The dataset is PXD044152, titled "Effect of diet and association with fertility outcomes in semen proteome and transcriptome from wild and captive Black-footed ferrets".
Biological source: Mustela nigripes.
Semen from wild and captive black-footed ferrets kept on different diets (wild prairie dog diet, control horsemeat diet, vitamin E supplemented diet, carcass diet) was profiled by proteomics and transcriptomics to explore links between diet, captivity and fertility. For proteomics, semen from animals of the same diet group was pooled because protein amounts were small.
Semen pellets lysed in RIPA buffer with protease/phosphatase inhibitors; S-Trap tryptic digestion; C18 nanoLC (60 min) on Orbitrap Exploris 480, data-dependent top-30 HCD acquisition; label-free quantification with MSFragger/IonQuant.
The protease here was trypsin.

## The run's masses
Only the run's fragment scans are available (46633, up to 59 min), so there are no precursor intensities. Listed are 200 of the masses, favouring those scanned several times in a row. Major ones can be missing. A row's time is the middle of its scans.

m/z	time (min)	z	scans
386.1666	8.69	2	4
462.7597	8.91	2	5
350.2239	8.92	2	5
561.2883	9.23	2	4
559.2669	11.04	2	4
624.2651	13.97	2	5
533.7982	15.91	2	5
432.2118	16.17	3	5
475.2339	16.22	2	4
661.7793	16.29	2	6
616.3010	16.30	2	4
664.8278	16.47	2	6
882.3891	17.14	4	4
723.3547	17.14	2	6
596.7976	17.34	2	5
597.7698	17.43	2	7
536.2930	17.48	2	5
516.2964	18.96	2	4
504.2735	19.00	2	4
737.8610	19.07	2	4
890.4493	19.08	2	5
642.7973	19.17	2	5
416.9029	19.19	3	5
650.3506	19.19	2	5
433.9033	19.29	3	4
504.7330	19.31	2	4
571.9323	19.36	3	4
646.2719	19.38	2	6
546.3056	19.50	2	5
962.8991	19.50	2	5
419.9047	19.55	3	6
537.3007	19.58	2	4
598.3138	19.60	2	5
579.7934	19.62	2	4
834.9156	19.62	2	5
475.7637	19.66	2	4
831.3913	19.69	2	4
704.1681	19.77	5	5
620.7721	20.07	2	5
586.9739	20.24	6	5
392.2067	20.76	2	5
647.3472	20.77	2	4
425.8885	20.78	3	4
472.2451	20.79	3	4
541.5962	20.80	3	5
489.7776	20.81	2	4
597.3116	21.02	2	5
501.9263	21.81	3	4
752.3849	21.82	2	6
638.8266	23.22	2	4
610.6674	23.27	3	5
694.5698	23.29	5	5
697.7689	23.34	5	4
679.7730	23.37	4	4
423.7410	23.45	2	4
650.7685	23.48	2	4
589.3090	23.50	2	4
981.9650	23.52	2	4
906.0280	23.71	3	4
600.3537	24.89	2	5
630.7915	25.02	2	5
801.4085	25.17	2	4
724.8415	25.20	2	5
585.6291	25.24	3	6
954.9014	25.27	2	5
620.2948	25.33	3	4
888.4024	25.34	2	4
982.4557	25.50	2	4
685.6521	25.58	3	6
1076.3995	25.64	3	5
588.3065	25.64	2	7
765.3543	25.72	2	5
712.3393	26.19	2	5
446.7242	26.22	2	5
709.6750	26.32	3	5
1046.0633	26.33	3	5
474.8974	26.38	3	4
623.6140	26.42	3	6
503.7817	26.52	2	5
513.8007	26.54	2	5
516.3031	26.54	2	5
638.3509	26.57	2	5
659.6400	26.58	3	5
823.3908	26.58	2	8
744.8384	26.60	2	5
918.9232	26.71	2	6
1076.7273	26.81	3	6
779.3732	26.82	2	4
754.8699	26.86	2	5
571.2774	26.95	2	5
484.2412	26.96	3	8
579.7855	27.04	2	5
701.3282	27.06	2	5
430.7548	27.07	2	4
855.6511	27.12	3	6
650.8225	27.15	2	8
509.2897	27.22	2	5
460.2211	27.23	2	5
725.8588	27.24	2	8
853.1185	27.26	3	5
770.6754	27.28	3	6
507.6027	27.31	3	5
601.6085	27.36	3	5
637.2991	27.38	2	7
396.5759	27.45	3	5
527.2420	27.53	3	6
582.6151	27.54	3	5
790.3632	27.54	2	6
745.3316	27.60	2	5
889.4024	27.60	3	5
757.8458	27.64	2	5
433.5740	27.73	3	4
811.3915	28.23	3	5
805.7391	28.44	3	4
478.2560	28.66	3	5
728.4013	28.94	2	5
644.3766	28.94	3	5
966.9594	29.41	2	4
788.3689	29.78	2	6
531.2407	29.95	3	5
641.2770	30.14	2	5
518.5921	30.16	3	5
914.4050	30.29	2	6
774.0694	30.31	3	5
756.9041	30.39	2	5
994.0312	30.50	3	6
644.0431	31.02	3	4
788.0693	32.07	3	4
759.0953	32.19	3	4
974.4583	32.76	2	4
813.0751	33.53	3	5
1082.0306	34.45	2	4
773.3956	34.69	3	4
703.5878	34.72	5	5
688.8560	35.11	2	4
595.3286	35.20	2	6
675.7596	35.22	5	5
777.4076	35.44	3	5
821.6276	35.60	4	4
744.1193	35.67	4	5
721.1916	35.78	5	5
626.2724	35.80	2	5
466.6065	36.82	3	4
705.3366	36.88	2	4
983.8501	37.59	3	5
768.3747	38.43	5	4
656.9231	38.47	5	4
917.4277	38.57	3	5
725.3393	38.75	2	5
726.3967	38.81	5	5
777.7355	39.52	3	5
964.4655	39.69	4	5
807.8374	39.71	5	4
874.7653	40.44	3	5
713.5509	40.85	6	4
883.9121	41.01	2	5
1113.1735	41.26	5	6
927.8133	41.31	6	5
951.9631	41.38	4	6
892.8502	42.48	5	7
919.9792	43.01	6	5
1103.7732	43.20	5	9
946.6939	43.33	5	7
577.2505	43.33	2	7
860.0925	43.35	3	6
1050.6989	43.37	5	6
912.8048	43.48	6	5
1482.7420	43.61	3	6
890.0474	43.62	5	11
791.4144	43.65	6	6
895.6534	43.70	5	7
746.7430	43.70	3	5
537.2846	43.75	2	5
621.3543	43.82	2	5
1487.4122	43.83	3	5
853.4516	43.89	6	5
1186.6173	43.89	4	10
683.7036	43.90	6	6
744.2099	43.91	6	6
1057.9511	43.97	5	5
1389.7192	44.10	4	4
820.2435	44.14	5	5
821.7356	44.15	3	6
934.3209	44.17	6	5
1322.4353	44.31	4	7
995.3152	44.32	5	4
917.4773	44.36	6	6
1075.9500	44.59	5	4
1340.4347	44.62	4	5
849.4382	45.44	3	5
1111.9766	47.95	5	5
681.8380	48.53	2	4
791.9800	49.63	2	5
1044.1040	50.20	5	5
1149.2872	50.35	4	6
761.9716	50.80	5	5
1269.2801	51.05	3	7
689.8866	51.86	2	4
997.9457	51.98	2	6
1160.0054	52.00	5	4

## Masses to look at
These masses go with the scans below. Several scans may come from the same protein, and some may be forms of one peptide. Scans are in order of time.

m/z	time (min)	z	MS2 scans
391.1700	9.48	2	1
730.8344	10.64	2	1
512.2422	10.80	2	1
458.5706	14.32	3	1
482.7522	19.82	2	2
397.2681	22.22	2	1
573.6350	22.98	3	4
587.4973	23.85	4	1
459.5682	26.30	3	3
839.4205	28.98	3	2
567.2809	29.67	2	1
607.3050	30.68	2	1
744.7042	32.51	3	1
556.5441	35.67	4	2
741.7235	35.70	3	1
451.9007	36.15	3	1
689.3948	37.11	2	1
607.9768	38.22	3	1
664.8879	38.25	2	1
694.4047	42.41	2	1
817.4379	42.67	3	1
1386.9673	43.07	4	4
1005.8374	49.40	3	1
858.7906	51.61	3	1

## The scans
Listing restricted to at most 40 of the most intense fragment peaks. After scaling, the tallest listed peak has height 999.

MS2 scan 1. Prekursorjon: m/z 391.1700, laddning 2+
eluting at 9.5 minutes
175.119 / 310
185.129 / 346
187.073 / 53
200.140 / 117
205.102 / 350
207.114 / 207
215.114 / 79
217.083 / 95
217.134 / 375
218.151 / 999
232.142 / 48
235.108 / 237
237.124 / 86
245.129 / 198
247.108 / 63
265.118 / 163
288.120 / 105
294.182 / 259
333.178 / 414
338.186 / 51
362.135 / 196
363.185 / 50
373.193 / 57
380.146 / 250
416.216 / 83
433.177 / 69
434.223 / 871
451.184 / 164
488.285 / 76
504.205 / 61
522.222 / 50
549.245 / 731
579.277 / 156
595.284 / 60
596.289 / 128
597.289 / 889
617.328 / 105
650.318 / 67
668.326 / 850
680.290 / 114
Sequence: TMDAMGR
How sure: very strong, 99%
Other possibilities: none found
Identified fragments: y1 175.119, a2 205.102, y2-17 215.114, y2 232.142, y3 363.185, y4 434.223, y5 549.245, y6 680.290

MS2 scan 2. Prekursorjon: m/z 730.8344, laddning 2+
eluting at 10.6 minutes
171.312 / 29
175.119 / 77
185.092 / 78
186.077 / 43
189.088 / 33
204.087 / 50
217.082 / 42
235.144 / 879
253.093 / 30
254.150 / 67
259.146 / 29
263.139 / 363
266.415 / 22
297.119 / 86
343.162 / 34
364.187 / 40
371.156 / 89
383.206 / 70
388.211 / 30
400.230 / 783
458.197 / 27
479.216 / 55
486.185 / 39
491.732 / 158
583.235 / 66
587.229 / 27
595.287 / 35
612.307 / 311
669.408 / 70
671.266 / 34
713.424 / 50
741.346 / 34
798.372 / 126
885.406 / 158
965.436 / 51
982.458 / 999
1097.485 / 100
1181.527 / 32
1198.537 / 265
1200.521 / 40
Sequence: YVTDPSGEPDPQR
How sure: very strong, 99%
Other possibilities: none found
Identified fragments: y1 175.119, int PS 185.092, int TD-28 189.088, int TD 217.082, a2 235.144, b2 263.139, b3 364.187, int PSGE 371.156, y3-17 383.206, y3 400.230, b4 479.216, y9(2+) 491.732, int PSGEPD 583.235, y5-17 595.287, y5 612.307, y6 741.346, y7 798.372, y8 885.406, y9-17 965.436, y9 982.458, y10 1097.485, y11 1198.537

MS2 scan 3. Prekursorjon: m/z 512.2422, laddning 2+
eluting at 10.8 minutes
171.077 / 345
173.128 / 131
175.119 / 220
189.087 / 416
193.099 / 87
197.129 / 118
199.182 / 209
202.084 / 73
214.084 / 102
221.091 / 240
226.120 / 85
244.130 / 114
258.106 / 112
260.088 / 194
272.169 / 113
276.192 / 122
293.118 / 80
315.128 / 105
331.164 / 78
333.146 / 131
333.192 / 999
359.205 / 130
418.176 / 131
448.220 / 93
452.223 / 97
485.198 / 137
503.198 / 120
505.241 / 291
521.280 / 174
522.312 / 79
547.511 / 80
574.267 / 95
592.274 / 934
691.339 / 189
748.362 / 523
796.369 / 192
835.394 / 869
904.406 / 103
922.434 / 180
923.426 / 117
Sequence: TSSGVSGDWK
How sure: very strong, 99%
Other possibilities: none found
Identified fragments: b2-18 171.077, b2 189.087, int SGV-18 226.120, int SGV 244.130, b3-18 258.106, int SGD 260.088, b4-18 315.128, int SSGV 331.164, b4 333.146, y2 333.192, y3 448.220, y4 505.241, y5-18 574.267, y5 592.274, y6 691.339, y7 748.362, y8 835.394, y9-18 904.406, y9 922.434

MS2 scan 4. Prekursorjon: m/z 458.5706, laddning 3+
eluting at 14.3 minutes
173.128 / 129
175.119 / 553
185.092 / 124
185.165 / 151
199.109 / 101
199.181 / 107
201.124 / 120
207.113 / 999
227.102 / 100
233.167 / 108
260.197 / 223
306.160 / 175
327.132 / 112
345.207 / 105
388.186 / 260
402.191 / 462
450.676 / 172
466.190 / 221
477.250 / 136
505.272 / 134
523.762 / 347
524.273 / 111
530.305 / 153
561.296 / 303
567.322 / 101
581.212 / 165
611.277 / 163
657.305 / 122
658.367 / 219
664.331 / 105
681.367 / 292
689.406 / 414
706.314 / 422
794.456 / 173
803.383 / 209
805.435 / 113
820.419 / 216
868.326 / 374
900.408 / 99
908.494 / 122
Sequence: SFETNLNTYKR at M+1
How sure: very strong, 99%
Other possibilities: none found
Identified fragments: y1 175.119, a2 207.113, y8(2+) 505.272, y4 567.322, y5-17 664.331, y5 681.367, y6 794.456, y7 908.494

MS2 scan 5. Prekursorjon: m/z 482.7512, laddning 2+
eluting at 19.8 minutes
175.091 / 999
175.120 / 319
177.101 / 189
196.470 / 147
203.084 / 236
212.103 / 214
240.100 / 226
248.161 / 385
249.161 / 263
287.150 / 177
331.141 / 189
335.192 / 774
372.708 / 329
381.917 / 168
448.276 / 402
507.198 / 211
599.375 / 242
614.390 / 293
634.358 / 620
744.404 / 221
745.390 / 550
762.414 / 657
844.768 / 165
Sequence: AMQWISTK
How sure: very strong, 99%
Other possibilities: none found
Identified fragments: a2 175.091, b2 203.084, y2 248.161, b3 331.141, y3 335.192, y6-18(2+) 372.708, y4 448.276, y5 634.358, y6-18 744.404, y6-17 745.390, y6 762.414

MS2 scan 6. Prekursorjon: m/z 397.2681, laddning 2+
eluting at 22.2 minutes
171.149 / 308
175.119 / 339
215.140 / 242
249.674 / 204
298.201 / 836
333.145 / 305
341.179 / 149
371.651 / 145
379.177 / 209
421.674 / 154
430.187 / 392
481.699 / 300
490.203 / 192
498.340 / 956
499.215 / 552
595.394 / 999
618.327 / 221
Sequence: VVPPILR
How sure: strong, 90%
Other possibilities: none found
Identified fragments: a2 171.149, y1 175.119, y4(2+) 249.674, y5(2+) 298.201, y4 498.340, y5 595.394

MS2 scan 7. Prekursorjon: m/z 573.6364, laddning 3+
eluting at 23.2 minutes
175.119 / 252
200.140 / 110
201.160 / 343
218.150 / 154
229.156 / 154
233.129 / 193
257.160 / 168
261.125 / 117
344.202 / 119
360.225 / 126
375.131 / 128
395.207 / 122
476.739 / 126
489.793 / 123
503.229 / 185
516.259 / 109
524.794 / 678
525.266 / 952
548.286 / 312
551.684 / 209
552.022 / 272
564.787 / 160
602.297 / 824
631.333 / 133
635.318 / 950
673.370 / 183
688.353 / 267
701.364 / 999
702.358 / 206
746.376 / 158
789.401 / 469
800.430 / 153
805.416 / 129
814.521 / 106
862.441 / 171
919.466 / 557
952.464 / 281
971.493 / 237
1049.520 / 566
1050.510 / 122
Sequence: KC[Carbamidomethyl]DVVVVGGGISGMAAAK
How sure: very strong, 99%
Other possibilities: none found
Identified fragments: y2-18 200.140, y2 218.150, y4 360.225, int C[Carbamidomethyl]DV 375.131, b4 503.229, y6 548.286, b5 602.297, y7 635.318, a6 673.370, b6 701.364, b7 800.430, y9 805.416, y10 862.441, y11 919.466, b10 971.493

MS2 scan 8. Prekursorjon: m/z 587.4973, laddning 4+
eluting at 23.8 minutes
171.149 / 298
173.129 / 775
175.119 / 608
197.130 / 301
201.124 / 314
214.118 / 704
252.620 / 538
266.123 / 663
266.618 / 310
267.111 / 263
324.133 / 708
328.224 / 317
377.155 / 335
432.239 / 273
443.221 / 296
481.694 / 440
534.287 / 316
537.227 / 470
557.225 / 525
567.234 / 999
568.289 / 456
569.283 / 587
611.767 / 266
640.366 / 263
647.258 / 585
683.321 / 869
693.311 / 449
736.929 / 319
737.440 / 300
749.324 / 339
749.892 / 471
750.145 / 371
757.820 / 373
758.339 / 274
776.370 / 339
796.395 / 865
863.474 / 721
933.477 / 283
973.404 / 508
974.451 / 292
Sequence: HEQHDWEYC[Carbamidomethyl]EHLDYVMR
How sure: very strong, 99%
Other possibilities: none found
Identified fragments: y1 175.119, b4(2+) 266.618, b2 267.111, b5(2+) 324.133, b3-18 377.155, b7(2+) 481.694, int QHDW 567.234, y4 568.289, y9(2+) 611.767, b5 647.258, y5 683.321, y10(2+) 693.311, y11-17(2+) 749.324, y11(2+) 757.820, y6 796.395, y7 933.477

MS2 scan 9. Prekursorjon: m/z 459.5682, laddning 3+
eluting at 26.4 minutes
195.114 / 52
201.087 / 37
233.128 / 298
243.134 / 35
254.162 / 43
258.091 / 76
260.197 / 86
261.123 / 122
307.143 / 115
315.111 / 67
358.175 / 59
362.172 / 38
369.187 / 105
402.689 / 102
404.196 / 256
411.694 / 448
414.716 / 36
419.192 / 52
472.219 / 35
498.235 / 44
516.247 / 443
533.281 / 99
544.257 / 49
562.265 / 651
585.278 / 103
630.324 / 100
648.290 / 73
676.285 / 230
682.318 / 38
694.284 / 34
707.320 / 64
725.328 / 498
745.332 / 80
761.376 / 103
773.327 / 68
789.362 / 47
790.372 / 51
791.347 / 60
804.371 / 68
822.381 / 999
Sequence: not identified

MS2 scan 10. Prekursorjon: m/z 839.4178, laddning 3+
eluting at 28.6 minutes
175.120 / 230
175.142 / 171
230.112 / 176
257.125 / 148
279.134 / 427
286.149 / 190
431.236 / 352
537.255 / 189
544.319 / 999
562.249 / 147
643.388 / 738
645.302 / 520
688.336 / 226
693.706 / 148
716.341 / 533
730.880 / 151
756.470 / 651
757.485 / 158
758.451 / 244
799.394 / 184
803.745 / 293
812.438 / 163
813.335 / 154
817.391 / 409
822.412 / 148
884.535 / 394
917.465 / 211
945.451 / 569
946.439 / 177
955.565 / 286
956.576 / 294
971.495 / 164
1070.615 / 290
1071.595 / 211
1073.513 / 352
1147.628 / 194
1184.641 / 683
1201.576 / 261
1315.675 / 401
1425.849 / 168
Sequence: EREMVATQQQMNDAQLVLQQR
How sure: very strong, 99%
Other possibilities: none found
Identified fragments: y1 175.120, int TQ 230.112, int QQ 257.125, b2 286.149, y3 431.236, b9(2+) 537.255, y4 544.319, y5 643.388, b5 645.302, b6 716.341, y6 756.470, b7 817.391, y7 884.535, b8 945.451, y8 955.565, y8 iso1 956.576, y9 1070.615, b9 1073.513, y10 1184.641, b10 1201.576, y11 1315.675

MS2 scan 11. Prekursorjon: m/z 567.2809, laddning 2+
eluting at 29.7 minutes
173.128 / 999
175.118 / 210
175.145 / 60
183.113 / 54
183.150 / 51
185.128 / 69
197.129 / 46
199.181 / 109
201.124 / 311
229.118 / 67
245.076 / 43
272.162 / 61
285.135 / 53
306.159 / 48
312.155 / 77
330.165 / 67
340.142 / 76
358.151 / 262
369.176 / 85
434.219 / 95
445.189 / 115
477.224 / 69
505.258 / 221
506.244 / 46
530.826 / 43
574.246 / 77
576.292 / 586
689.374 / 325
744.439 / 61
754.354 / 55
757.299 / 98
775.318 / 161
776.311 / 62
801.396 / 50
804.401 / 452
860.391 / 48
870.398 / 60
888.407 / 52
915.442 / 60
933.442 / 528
Sequence: SLEDIAAQMR
How sure: strong, 90%
Other possibilities: none found
Identified fragments: a2 173.128, y1 175.118, b2-18 183.113, int IA 185.128, b2 201.124, int DI 229.118, int ED 245.076, y2 306.159, b3-18 312.155, b3 330.165, y3 434.219, b4 445.189, y4 505.258, y5 576.292, y6 689.374, y7 804.401, y8-18 915.442, y8 933.442

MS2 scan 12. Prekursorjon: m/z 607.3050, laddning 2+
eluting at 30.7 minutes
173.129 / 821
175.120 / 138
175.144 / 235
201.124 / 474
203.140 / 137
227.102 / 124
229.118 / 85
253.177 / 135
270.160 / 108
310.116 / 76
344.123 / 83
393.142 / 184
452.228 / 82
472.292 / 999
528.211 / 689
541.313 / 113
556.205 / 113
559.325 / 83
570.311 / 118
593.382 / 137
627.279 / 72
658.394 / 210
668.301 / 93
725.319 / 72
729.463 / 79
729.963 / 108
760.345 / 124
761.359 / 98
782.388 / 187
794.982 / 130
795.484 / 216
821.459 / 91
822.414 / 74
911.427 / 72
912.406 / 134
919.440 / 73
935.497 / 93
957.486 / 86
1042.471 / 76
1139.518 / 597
Sequence: GQGSGEVAPEVAL
How sure: weak, 60%
Other possibilities: another sequence or form (weak, 40%)
Identified fragments: y2 203.140, b8-18 668.301, b10 912.406

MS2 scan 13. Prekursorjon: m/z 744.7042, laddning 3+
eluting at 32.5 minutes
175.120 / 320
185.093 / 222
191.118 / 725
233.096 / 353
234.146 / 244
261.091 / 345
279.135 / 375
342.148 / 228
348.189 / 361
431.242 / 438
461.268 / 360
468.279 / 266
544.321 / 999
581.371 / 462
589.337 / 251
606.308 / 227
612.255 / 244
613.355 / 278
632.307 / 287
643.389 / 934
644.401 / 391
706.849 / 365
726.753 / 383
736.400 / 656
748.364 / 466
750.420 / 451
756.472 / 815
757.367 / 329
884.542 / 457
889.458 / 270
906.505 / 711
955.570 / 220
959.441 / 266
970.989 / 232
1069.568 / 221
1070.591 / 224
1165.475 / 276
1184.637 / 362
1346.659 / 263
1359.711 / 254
Sequence: EMVATQQQMNDAQLVLQQR at M+1
How sure: very strong, 98%
Other possibilities: none found
Identified fragments: y1 175.120, a2 233.096, b2 261.091, b3-18 342.148, y3 431.242, y4 544.321, y5 643.389, y6 756.472, y7 884.542, y8 955.570, y9 1070.591, y10 1184.637

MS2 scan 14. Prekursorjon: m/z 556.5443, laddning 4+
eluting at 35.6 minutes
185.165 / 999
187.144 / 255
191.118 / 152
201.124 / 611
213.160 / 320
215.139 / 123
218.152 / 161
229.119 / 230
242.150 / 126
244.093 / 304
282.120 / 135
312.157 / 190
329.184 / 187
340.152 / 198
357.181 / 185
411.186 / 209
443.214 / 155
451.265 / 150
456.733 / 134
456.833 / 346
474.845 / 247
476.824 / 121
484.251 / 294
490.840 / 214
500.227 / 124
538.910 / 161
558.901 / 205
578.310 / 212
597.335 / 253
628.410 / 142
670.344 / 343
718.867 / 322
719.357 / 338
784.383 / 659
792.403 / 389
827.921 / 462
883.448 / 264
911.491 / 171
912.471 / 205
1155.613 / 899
Sequence: VLQDIAFGSHPFSQVLHEAK
How sure: strong, 90%
Other possibilities: none found
Identified fragments: a2 185.165, y2-17 201.124, b2 213.160, y2 218.152, int DI 229.119, int LQ 242.150, int QD 244.093, int GSH 282.120, y3-18 329.184, y4 484.251, y10(2+) 578.310, y5 597.335, y13(2+) 718.867, y14(2+) 792.403, y15(2+) 827.921, y8 911.491, y10 1155.613

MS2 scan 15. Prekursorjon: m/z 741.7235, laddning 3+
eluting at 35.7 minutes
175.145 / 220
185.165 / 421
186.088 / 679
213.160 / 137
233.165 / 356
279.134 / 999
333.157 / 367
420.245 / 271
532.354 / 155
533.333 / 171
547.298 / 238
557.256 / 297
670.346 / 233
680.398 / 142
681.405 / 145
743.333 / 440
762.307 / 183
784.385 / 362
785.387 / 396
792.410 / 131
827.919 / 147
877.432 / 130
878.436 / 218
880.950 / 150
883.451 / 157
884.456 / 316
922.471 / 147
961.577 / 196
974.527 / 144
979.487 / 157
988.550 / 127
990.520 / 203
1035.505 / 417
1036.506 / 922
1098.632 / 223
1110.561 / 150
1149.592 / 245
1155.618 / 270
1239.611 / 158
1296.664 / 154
Same neutral mass as scan 14, in a different charge state and at about the same time. Recurring here: scan 14's b2, y10, y14(2+) and y15(2+).
Sequence: VLQDIAFGSHPFSQVLHEAK
How sure: strong, 90%
Other possibilities: none found
Identified fragments: a2 185.165, b2 213.160, y14(2+) 792.410, y15(2+) 827.919, y16(2+) 884.456, y10 1155.618

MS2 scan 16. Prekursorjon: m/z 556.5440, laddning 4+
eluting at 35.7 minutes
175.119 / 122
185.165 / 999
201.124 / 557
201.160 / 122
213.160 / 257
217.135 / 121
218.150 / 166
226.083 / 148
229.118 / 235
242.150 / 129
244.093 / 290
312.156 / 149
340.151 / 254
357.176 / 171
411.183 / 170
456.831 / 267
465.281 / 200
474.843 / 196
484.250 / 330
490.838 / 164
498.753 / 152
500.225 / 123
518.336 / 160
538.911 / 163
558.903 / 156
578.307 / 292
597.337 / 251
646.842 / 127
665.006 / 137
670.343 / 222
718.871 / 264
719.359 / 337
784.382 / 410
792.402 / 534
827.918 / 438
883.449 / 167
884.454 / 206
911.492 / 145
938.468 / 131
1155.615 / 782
Same precursor as scan 14 and at about the same time. The peaks in common include that scan's y4, y5, y8, y10, y10(2+), y13(2+), y14(2+) and y15(2+).
Sequence: VLQDIAFGSHPFSQVLHEAK
How sure: very strong, 99%
Other possibilities: none found
Identified fragments: a2 185.165, y2-17 201.124, b2 213.160, y2 218.150, int DI 229.118, int LQ 242.150, int QD 244.093, int LQD 357.176, y4 484.250, y10(2+) 578.307, y5 597.337, y11(2+) 646.842, y13(2+) 718.871, y14(2+) 792.402, y15(2+) 827.918, y16(2+) 884.454, y8 911.492, y10 1155.615

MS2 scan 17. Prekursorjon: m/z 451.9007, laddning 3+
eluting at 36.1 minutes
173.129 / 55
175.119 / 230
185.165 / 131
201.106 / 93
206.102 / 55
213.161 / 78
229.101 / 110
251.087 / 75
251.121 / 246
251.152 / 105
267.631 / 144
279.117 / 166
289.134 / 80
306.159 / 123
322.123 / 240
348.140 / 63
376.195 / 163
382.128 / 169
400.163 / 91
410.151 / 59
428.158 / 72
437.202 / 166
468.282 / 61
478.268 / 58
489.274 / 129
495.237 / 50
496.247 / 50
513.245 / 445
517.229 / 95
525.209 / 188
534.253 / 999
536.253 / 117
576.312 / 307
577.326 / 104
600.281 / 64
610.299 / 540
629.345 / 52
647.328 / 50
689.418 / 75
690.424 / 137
Sequence: IHFDPPLPMMR
How sure: strong, 90%
Other possibilities: none found
Identified fragments: y1 175.119, int PM-28 201.106, int PM 229.101, b2 251.152, y4(2+) 267.631, y2-17 289.134, y2 306.159, int HFD 400.163, y3 437.202, b4-18 495.237, b4 513.245, y4-17 517.229, y4 534.253, b5 610.299, y5 647.328

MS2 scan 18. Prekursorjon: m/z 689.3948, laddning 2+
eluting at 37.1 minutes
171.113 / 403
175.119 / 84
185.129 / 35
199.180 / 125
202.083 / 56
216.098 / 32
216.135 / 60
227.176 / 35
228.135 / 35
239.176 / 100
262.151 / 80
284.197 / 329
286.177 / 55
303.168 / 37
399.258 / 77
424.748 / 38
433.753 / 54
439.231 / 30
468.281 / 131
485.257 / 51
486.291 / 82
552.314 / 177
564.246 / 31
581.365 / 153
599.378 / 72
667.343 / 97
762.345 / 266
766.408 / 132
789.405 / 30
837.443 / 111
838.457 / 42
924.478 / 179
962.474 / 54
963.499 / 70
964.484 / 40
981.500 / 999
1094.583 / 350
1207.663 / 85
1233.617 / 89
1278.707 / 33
Sequence: VALIGSAVDLTYR
How sure: strong, 90%
Other possibilities: none found
Identified fragments: b2 171.113, y1 175.119, int AL 185.129, int LI-28 199.180, int GSA 216.098, int LI 227.176, b3 284.197, y3 439.231, y4 552.314, y5 667.343, y6 766.408, y7 837.443, y8 924.478, y9-18 963.499, y9 981.500, y10 1094.583, y11 1207.663, y12 1278.707

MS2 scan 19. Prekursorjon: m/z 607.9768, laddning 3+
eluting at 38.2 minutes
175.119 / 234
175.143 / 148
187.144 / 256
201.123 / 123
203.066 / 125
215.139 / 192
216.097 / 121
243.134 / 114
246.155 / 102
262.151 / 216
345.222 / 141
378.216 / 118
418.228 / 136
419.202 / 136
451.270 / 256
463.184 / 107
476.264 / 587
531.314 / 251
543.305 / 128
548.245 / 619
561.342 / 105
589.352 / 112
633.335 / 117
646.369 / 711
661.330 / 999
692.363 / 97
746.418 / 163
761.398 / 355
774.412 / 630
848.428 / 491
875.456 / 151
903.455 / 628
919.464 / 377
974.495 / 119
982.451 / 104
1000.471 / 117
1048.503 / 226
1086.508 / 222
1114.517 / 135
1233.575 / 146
Sequence: RFDEILEASDGIMVAR
How sure: very strong, 99%
Other possibilities: none found
Identified fragments: y1 175.119, int SD 203.066, int EI-28 215.139, int EI 243.134, y2 246.155, y3 345.222, b3 419.202, y4 476.264, b4 548.245, y5 589.352, a5 633.335, y6 646.369, b5 661.330, a6 746.418, y7 761.398, b6 774.412, y8 848.428, a7 875.456, b7 903.455, y9 919.464, b8 974.495, y10 1048.503, b11 1233.575

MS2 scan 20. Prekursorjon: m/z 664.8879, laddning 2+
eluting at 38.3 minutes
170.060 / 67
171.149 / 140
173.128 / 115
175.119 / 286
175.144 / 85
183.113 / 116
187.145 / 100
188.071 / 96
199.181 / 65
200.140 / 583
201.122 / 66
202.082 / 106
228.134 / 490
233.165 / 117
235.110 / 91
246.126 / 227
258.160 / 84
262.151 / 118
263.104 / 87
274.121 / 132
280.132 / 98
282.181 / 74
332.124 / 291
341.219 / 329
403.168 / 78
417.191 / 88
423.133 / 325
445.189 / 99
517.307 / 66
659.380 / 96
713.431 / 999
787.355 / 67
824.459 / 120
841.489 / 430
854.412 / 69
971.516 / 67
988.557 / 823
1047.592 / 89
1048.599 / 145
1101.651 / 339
Sequence: NLLFQPVTQLR
How sure: very strong, 99%
Other possibilities: none found
Identified fragments: int VT-28 173.128, y1 175.119, int VT-18 183.113, a2 200.140, int VT 201.122, b2 228.134, b3 341.219, y4 517.307, y6 713.431, y7-17 824.459, y7 841.489, y8 988.557, y9 1101.651

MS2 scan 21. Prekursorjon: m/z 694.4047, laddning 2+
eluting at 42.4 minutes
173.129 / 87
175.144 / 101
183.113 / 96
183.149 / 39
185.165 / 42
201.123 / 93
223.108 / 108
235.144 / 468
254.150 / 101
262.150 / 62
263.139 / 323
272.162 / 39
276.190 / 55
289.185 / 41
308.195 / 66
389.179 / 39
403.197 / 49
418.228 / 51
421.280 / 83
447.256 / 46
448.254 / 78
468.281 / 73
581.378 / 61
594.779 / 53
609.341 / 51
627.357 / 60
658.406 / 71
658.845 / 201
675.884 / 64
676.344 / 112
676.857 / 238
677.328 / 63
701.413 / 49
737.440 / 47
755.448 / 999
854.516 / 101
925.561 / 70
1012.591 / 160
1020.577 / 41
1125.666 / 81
Sequence: YVISAVPPILGMK
How sure: very strong, 99%
Other possibilities: none found
Identified fragments: int IS-28 173.129, int IS-18 183.113, int IS 201.123, a2 235.144, int ISA-18 254.150, b2 263.139, int ISA 272.162, int PPI 308.195, int PPIL 421.280, y4 448.254, int PPILGM 609.341, y6 658.406, y7 755.448, y8 854.516, y9 925.561, y10 1012.591, y11 1125.666

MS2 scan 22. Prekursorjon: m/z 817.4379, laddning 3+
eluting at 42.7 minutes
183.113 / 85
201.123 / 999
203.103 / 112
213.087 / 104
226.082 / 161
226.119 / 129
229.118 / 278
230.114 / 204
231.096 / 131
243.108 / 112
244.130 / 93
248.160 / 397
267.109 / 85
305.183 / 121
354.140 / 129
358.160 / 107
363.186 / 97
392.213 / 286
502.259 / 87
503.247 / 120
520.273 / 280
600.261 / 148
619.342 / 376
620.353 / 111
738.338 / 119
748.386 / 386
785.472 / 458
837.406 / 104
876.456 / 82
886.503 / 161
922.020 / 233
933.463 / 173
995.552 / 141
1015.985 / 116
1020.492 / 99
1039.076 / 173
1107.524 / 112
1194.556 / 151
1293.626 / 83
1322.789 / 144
Sequence: AATESFASDPILYRPVAIALDTK at M+1
How sure: strong, 90%
Other possibilities: none found
Identified fragments: b3-18 226.119, b3 244.130, y2 248.160, y3 363.186, y14(2+) 785.472, y16(2+) 886.503, y17(2+) 922.020, y18(2+) 995.552, y19(2+) 1039.076

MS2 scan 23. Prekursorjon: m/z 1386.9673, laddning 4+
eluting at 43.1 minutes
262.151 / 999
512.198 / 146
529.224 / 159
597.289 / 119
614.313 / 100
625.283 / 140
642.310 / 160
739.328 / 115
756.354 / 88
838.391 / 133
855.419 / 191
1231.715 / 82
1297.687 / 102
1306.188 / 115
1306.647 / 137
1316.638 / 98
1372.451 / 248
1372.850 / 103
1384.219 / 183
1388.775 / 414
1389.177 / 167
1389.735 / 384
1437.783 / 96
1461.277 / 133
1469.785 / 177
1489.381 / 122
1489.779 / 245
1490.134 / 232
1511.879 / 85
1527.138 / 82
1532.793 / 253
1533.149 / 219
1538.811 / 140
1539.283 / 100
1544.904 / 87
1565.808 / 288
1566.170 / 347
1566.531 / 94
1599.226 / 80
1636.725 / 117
Sequence: no reliable match

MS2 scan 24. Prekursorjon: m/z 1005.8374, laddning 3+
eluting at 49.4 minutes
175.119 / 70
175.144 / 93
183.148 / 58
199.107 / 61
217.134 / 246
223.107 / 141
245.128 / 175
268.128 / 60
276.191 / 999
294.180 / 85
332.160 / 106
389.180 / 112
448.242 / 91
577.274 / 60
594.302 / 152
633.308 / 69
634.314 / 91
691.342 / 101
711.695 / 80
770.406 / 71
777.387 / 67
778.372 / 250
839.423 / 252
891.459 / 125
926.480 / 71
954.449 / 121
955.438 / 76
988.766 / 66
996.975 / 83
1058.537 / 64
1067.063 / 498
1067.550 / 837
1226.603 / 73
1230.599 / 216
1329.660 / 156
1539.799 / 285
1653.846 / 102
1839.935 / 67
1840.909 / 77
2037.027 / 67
Sequence: SYPFSGPFPPVWNPIVYLDHNNLWR
How sure: strong, 90%
Other possibilities: none found
Identified fragments: y1 175.119, int PF-28 217.134, a2 223.107, int PF 245.128, int PPV 294.180, int PFS 332.160, int PFSG 389.180, int PPVWN 594.302, y12(2+) 770.406, y6 839.423, y7 954.449, y17-17(2+) 1058.537, y17(2+) 1067.063, y8 1067.550, y9 1230.599, y10 1329.660, y12 1539.799, y13 1653.846, y14 1839.935

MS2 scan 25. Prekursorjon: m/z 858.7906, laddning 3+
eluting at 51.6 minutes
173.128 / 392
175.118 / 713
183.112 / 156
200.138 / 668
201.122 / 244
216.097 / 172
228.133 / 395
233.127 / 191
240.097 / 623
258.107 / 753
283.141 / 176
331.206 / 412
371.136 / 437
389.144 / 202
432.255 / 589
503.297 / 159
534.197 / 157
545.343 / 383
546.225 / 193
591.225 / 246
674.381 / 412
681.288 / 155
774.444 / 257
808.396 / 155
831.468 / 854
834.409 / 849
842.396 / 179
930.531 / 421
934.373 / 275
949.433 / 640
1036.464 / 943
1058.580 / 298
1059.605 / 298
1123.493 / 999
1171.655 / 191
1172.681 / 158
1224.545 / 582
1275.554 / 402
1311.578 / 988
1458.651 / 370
Sequence: NIVEASWESVSSILQVGGTIIGSAR at M+1
How sure: strong, 90%
Other possibilities: none found
Identified fragments: y1 175.118, a2 200.138, int GGT 216.097, b2 228.133, y8 774.444, y9 831.468, y10 930.531, y11 1058.580

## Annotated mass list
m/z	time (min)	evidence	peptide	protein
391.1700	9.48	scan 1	TMDAMGR	MAOB
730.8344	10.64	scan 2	YVTDPSGEPDPQR	NDUFB7
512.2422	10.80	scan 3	TSSGVSGDWK	NDUFS1
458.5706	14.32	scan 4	SFETNLNTYKR at M+1	ATP-dependent 6-phosphofructokinase (A0A8U0SY86)
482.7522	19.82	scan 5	AMQWISTK	ATP-dependent 6-phosphofructokinase (A0A8U0SY86)
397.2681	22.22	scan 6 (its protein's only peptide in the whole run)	VVPPILR	CUNH17orf98 (rests on one peptide)
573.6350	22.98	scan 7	KC[Carbamidomethyl]DVVVVGGGISGMAAAK	MAOB
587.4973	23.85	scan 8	HEQHDWEYC[Carbamidomethyl]EHLDYVMR	NDUFB7
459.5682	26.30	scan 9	unknown	-
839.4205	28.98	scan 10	EREMVATQQQMNDAQLVLQQR	NDUFB7
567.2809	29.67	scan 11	SLEDIAAQMR	ATP-dependent 6-phosphofructokinase (A0A8U0SY86)
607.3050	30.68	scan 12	GQGSGEVAPEVAL (uncertain)	NDUFB7, if the peptide is right
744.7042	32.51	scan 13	EMVATQQQMNDAQLVLQQR at M+1	NDUFB7
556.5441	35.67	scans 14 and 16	VLQDIAFGSHPFSQVLHEAK	NDUFS1
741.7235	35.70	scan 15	VLQDIAFGSHPFSQVLHEAK	NDUFS1
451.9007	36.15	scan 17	IHFDPPLPMMR	MAOB
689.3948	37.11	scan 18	VALIGSAVDLTYR	NDUFS1
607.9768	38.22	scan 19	RFDEILEASDGIMVAR	PKM
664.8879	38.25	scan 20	NLLFQPVTQLR	ATP-dependent 6-phosphofructokinase (A0A8U0SY86)
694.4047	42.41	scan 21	YVISAVPPILGMK	MAOB
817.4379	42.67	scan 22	AATESFASDPILYRPVAIALDTK at M+1	PKM
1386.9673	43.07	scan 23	unknown	-
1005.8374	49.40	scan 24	SYPFSGPFPPVWNPIVYLDHNNLWR	MAOB
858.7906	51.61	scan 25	NIVEASWESVSSILQVGGTIIGSAR at M+1	ATP-dependent 6-phosphofructokinase (A0A8U0SY86)

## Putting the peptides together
- Scans 1, 7, 17, 21 and 24: 5 peptides of Amine oxidase (MAOB, G9K9E7, Mustela putorius). These scans cover residues 4-21, 96-127 and 259-282 of its 520 residues.
- Scans 2, 8, 10 and 13: 4 peptides of NADH dehydrogenase [ubiquinone] 1 beta subcomplex subunit 7 (NDUFB7, M3XV31, Mustela putorius). These scans cover residues 9-21, 36-56 and 82-98 of its 137 residues. Scan 12 may belong here too.
- Scans 3, 14, 15, 16 and 18: 3 peptides of NADH-ubiquinone oxidoreductase 75 kDa subunit, mitochondrial (NDUFS1, A0A8U0S3B8, Mustela putorius). These scans cover residues 447-459, 469-488 and 520-529 of its 745 residues.
- Scans 4, 5, 11, 20 and 25: 5 peptides of ATP-dependent 6-phosphofructokinase (LOC101675626, A0A8U0SY86, Mustela putorius). These scans cover residues 73-97, 386-396, 487-496, 744-751 and 777-787 of its 841 residues.
- Scans 19 and 22: 2 peptides of Pyruvate kinase (PKM, A0A8U0MXL0, Mustela putorius). These scans cover residues 93-115 and 279-294 of its 531 residues.